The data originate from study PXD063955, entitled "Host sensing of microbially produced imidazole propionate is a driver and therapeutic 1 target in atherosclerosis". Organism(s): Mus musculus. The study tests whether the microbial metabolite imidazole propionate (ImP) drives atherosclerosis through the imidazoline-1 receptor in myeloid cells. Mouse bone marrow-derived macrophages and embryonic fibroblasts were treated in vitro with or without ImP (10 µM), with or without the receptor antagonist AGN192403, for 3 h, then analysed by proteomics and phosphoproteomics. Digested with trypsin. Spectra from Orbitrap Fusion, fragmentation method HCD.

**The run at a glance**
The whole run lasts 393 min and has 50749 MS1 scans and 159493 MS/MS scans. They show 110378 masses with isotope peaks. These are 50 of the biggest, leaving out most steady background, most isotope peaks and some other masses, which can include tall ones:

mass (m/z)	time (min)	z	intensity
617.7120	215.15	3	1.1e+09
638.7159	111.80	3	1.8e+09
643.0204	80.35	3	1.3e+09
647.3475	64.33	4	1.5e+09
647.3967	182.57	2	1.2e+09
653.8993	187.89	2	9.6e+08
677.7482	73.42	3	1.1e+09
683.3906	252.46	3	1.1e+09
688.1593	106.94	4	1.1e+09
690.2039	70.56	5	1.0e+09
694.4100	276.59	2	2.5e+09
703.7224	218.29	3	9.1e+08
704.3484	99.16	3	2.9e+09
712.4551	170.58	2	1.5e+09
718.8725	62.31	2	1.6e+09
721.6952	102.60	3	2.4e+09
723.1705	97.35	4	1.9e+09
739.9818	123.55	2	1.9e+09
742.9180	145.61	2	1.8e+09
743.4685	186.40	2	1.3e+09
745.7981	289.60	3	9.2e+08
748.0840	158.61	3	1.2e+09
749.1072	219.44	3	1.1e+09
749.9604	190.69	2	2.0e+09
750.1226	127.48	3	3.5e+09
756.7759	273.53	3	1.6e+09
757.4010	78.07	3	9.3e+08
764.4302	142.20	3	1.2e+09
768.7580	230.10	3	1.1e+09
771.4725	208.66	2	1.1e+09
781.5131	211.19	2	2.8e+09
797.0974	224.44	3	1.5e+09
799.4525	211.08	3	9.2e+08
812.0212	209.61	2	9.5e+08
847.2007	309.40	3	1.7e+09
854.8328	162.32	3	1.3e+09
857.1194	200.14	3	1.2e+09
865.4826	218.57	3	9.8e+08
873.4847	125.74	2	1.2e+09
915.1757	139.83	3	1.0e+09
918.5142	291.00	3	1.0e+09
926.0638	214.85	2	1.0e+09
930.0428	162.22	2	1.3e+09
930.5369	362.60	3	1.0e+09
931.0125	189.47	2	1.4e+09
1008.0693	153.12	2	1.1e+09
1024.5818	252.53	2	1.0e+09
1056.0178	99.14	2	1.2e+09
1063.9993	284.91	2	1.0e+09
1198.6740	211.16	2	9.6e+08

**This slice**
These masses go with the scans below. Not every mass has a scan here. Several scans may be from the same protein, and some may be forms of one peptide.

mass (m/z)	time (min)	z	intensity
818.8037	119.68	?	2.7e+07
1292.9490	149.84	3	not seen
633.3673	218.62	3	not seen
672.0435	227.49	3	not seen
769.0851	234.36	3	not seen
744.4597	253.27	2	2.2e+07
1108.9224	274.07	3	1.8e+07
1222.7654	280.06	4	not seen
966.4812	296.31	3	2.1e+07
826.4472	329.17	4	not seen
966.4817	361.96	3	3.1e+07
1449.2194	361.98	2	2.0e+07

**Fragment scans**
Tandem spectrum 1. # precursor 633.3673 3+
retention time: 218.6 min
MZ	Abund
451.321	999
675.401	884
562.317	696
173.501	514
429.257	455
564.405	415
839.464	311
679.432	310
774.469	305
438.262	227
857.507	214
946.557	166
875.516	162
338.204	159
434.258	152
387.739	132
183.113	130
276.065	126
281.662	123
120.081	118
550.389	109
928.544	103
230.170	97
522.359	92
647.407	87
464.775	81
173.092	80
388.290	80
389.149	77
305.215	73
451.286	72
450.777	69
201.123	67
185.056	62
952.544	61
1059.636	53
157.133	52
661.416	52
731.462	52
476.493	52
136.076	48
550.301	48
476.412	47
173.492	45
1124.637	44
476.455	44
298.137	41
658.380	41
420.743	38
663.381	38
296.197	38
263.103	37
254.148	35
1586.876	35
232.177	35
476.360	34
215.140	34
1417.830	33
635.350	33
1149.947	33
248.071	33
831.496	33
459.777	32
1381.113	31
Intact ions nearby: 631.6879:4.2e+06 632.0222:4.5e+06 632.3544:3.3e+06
Suggested sequence: (+304.21)-EQLVTALC(+57.02)DIK(+304.21) (confident)
Peaks accounted for: 451.32 is y1, 675.40 is b3, 562.32 is b2, 564.41 is y2, 839.46 is y4, 679.43 is y3, 774.47 is b4, 857.51 is b5-H2O, 946.56 is b6, 875.52 is b5, 434.26 is b1, 183.11 is VT-H2O internal, 276.07 is C(+57.02)D internal, 928.54 is b6-H2O, 647.41 is a3, 173.09 is TA internal, 389.15 is LC(+57.02)D internal, 305.22 is whole tag, 201.12 is VT internal, 952.54 is y5, 1059.64 is b7, 661.42 is y3-H2O, 1124.64 is y7, 658.38 is b3-NH3, 248.07 is C(+57.02)D-CO internal

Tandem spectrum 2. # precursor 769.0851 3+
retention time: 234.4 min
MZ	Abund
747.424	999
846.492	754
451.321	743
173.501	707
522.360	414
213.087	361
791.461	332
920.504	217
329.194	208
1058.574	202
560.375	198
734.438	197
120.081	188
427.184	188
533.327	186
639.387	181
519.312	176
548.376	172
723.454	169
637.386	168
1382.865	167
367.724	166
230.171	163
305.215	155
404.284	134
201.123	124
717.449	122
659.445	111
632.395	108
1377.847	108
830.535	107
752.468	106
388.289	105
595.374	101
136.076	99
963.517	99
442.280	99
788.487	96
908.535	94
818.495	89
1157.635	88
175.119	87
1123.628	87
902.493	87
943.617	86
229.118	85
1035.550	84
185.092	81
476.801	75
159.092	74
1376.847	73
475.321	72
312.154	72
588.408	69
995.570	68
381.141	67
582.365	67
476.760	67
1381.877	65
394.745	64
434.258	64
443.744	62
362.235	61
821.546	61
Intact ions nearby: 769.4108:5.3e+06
Suggested sequence: (+304.21)-IAAVESC(+57.02)FGASGQPLALPGR (probable)
Peaks accounted for: 329.19 is y3, 560.38 is b3, 120.08 is F immonium, 723.45 is y7, 305.22 is whole tag, 659.45 is b4, 442.28 is y4, 788.49 is b5, 908.54 is y9, 175.12 is y1, 1123.63 is y12, 1035.55 is b7, 995.57 is y10, 362.24 is y7++
Probable second peptide in the scan: (+304.21)-VDIDVPDVNIEGPDAK(+304.21) (3+), giving 451.32 is y1, 519.31 is b2, 522.36 is y2, 632.40 is b3, 637.39 is y3, 734.44 is y4, 747.42 is b4, 791.46 is y5, 846.49 is b5, 920.50 is y6, 1058.57 is b7, 1157.64 is b8

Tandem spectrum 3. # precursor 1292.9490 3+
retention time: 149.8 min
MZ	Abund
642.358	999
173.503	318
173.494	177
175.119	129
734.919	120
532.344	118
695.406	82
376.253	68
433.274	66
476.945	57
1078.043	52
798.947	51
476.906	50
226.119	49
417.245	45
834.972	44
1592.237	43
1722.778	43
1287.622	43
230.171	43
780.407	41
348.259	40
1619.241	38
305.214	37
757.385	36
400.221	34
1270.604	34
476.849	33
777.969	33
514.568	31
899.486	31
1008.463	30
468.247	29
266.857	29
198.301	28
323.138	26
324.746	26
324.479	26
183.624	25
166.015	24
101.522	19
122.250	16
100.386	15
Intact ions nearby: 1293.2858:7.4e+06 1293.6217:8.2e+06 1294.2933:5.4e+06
Suggested sequence: (+304.21)-AGVYPEK(+304.21)DQAENEDGAQENTFSMDPQLER (probable)
Peaks accounted for: 642.36 is y5, 175.12 is y1, 734.92 is b8++, 532.34 is b3, 695.41 is b4, 376.25 is b1, 433.27 is b2, 1078.04 is b14++, 798.95 is b9++, 226.12 is PQ internal, 417.25 is y3, 1722.78 is y15, 348.26 is a1, 305.21 is whole tag, 757.39 is y6, 400.22 is y3-NH3, 468.25 is PQLE internal

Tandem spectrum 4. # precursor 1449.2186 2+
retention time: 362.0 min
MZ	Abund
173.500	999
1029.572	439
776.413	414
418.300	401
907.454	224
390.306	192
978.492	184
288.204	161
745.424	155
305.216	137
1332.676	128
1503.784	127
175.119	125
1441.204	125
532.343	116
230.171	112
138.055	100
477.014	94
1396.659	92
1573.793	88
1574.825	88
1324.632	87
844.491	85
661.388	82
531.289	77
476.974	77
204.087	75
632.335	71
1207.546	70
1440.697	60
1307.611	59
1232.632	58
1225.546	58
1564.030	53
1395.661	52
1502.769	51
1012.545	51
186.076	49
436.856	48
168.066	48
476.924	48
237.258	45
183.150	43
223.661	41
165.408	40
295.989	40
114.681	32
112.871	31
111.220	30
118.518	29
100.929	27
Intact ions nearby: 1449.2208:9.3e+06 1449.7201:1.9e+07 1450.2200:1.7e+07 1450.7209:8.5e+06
Suggested sequence: (+304.21)-LNEDMAC(+57.02)SVAGITSDANVLTNELR (confident)
Peaks accounted for: 1029.57 is y9, 776.41 is b4, 418.30 is b1, 907.45 is b5, 390.31 is a1, 978.49 is b6, 288.20 is y2, 745.42 is y6, 305.22 is whole tag, 1332.68 is y12, 175.12 is y1, 532.34 is b2, 1324.63 is b9, 844.49 is y7, 661.39 is b3, 531.29 is y4, 632.34 is y5, 1207.55 is b8-H2O, 1225.55 is b8, 1395.66 is b10, 1012.55 is y9-NH3

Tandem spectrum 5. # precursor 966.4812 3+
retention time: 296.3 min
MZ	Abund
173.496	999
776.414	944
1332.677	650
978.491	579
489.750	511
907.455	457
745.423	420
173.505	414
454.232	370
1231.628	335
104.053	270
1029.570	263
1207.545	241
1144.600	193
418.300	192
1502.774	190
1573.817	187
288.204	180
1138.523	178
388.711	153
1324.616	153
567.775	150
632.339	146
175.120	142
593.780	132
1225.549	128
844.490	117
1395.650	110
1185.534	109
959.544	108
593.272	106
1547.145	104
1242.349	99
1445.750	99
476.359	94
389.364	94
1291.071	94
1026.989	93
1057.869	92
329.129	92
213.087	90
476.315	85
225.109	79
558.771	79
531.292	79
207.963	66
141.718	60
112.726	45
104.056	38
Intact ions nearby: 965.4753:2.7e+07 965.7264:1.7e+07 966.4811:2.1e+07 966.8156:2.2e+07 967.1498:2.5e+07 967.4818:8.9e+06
Same neutral mass as scan 4, at another charge, but 66 min earlier. Recurring here: that scan's y1, y2, y4, y5, y6, y7, y9 and y12.
Suggested sequence: (+304.21)-LNEDMAC(+57.02)SVAGITSDANVLTNELR (confident)
Peaks accounted for: 776.41 is b4, 1332.68 is y12, 978.49 is b6, 907.46 is b5, 745.42 is y6, 1231.63 is y11, 104.05 is M immonium, 1029.57 is y9, 1207.55 is b8-H2O, 1144.60 is y10, 418.30 is b1, 1502.77 is y14, 1573.82 is y15, 288.20 is y2, 1138.52 is b7, 1324.62 is b9, 632.34 is y5, 175.12 is y1, 1225.55 is b8, 844.49 is y7, 1395.65 is b10, 1445.75 is y13, 531.29 is y4

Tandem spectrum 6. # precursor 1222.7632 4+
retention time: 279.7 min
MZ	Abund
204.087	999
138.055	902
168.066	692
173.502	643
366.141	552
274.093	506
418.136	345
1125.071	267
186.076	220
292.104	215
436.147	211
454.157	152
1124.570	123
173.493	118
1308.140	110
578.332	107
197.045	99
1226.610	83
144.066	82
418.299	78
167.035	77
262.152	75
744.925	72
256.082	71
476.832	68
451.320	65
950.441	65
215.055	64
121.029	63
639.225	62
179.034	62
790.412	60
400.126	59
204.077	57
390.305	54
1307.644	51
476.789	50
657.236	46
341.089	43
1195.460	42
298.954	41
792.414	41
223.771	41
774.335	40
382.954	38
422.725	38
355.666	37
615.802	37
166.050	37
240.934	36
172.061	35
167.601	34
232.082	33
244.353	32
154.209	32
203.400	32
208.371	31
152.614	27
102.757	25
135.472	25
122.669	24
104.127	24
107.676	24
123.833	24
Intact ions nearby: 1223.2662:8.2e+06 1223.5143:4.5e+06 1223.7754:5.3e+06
Suggested sequence: unknown

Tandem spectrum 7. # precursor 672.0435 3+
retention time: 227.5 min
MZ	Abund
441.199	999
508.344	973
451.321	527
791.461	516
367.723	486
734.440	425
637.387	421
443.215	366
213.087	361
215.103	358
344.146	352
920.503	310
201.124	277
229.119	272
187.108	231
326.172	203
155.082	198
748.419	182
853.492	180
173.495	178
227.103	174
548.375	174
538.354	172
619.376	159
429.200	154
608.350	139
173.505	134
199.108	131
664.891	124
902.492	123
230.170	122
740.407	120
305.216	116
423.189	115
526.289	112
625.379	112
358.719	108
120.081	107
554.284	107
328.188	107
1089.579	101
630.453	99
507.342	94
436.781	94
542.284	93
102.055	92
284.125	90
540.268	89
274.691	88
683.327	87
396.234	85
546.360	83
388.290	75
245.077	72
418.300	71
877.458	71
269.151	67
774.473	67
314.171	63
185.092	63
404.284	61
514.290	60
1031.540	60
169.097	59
Suggested sequence: (+304.21)-IQIDEEGMVFPK(+304.21) (probable)
Peaks accounted for: 451.32 is y1, 548.38 is y2, 305.22 is whole tag, 120.08 is F immonium, 1089.58 is b7, 102.06 is E immonium, 274.69 is y2++, 546.36 is b2, 418.30 is b1, 774.47 is b4

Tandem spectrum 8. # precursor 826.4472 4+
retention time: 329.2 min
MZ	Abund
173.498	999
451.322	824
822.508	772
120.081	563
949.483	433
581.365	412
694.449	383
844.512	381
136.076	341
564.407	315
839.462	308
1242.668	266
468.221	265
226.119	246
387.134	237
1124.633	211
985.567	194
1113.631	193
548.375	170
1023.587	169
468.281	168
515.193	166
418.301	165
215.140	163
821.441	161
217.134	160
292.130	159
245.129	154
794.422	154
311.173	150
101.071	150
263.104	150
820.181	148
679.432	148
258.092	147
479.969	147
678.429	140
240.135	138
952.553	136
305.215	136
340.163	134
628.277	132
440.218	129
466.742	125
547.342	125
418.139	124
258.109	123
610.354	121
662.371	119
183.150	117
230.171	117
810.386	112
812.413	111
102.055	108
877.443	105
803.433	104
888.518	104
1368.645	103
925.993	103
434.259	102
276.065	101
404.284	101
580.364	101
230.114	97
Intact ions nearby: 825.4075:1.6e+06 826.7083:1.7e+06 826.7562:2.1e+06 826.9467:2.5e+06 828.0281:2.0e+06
Compared with scan 1, this peptide measures about 1404.68 Da heavier. Recurring here: scan 1's y1, y2, y3, y4, y5 and y7.
Suggested sequence: (+304.21)-YLLQYQEPIPC(+57.02)EQLVTALC(+57.02)DIK(+304.21) (confident)
Peaks accounted for: 451.32 is y1, 822.51 is b4, 581.37 is b2, 694.45 is b3, 136.08 is Y immonium, 564.41 is y2, 839.46 is y4, 1242.67 is b7, 387.13 is PC(+57.02)E internal, 1124.63 is y7, 985.57 is b5, 1113.63 is b6, 1023.59 is y6, 468.28 is b1, 515.19 is PC(+57.02)EQ internal, 101.07 is Q immonium, 679.43 is y3, 952.55 is y5, 305.22 is whole tag, 628.28 is PC(+57.02)EQL internal, 418.14 is C(+57.02)EQ internal, 102.06 is E immonium, 925.99 is y13++

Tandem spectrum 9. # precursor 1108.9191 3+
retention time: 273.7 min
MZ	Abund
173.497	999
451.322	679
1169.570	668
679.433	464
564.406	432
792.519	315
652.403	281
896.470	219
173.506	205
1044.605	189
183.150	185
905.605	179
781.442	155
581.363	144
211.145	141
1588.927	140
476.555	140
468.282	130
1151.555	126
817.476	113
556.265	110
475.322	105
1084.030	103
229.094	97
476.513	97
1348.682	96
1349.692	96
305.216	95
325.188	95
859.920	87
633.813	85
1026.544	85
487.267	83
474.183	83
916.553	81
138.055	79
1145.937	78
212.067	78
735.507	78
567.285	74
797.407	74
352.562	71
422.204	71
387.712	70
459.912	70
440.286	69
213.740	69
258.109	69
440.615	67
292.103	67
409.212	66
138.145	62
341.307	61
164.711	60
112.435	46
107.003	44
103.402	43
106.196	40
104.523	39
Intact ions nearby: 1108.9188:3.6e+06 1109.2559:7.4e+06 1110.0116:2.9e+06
Suggested sequence: no reliable match

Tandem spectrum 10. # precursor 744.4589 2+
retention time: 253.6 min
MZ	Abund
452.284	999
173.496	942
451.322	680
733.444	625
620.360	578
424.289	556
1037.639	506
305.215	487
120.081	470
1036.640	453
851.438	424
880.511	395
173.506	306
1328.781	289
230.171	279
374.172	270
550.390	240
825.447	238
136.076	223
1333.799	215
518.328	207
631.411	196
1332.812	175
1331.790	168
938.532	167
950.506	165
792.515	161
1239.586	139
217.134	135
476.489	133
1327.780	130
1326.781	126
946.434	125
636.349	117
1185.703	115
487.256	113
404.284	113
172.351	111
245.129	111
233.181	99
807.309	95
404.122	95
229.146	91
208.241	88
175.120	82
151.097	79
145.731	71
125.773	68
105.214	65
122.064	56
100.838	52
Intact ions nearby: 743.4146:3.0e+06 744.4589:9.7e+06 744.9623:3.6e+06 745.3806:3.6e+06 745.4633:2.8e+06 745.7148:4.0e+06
Suggested sequence: (+304.21)-FPFELVK(+304.21) (possible); alternatively (+304.21)-FPFEIVK(+304.21) (unlikely)
The I/L forms fit the peaks equally well.
Fragments explained for the leading candidate: 452.28 is b1, 451.32 is y1, 424.29 is a1, 1037.64 is y6 isotope, 305.22 is whole tag, 120.08 is F immonium, 1036.64 is y6, 374.17 is PFE internal, 550.39 is y2, 825.45 is b4, 938.53 is b5, 792.52 is y4, 487.26 is PFEL internal
Probable second peptide in the scan: (+304.21)-SLDLFNC(+57.02)EVTNLNAYR (3+), giving 175.12 is y1, 620.36 is b3, 636.35 is y5, 733.44 is b4, 851.44 is y7, 880.51 is b5, 950.51 is y8, 1239.59 is y10

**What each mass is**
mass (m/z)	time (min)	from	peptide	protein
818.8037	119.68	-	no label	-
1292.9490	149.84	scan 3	(+304.21)-AGVYPEK(+304.21)DQAENEDGAQENTFSMDPQLER	Dnm2
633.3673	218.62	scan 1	(+304.21)-EQLVTALC(+57.02)DIK(+304.21)	Psma4
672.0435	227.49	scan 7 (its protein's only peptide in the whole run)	(+304.21)-IQIDEEGMVFPK(+304.21)	Cenpp (rests on one peptide)
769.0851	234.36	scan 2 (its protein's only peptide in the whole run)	(+304.21)-IAAVESC(+57.02)FGASGQPLALPGR	Plekhf1 (rests on one peptide)
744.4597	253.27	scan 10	(+304.21)-FPFELVK(+304.21) (uncertain)	Dnm2 (or a close relative), if the peptide is right
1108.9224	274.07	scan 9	no label	-
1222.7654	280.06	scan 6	no label	-
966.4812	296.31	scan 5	(+304.21)-LNEDMAC(+57.02)SVAGITSDANVLTNELR	Psma4
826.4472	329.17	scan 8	(+304.21)-YLLQYQEPIPC(+57.02)EQLVTALC(+57.02)DIK(+304.21)	Psma4
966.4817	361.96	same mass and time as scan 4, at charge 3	(+304.21)-LNEDMAC(+57.02)SVAGITSDANVLTNELR	Psma4
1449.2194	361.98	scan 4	(+304.21)-LNEDMAC(+57.02)SVAGITSDANVLTNELR	Psma4

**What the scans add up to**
- Scans 1, 4, 5 and 8: 3 peptides of Proteasome subunit alpha type-4 (Psma4, Q9R1P0). These scans cover residues 68-91 and 97-118 of its 261 residues.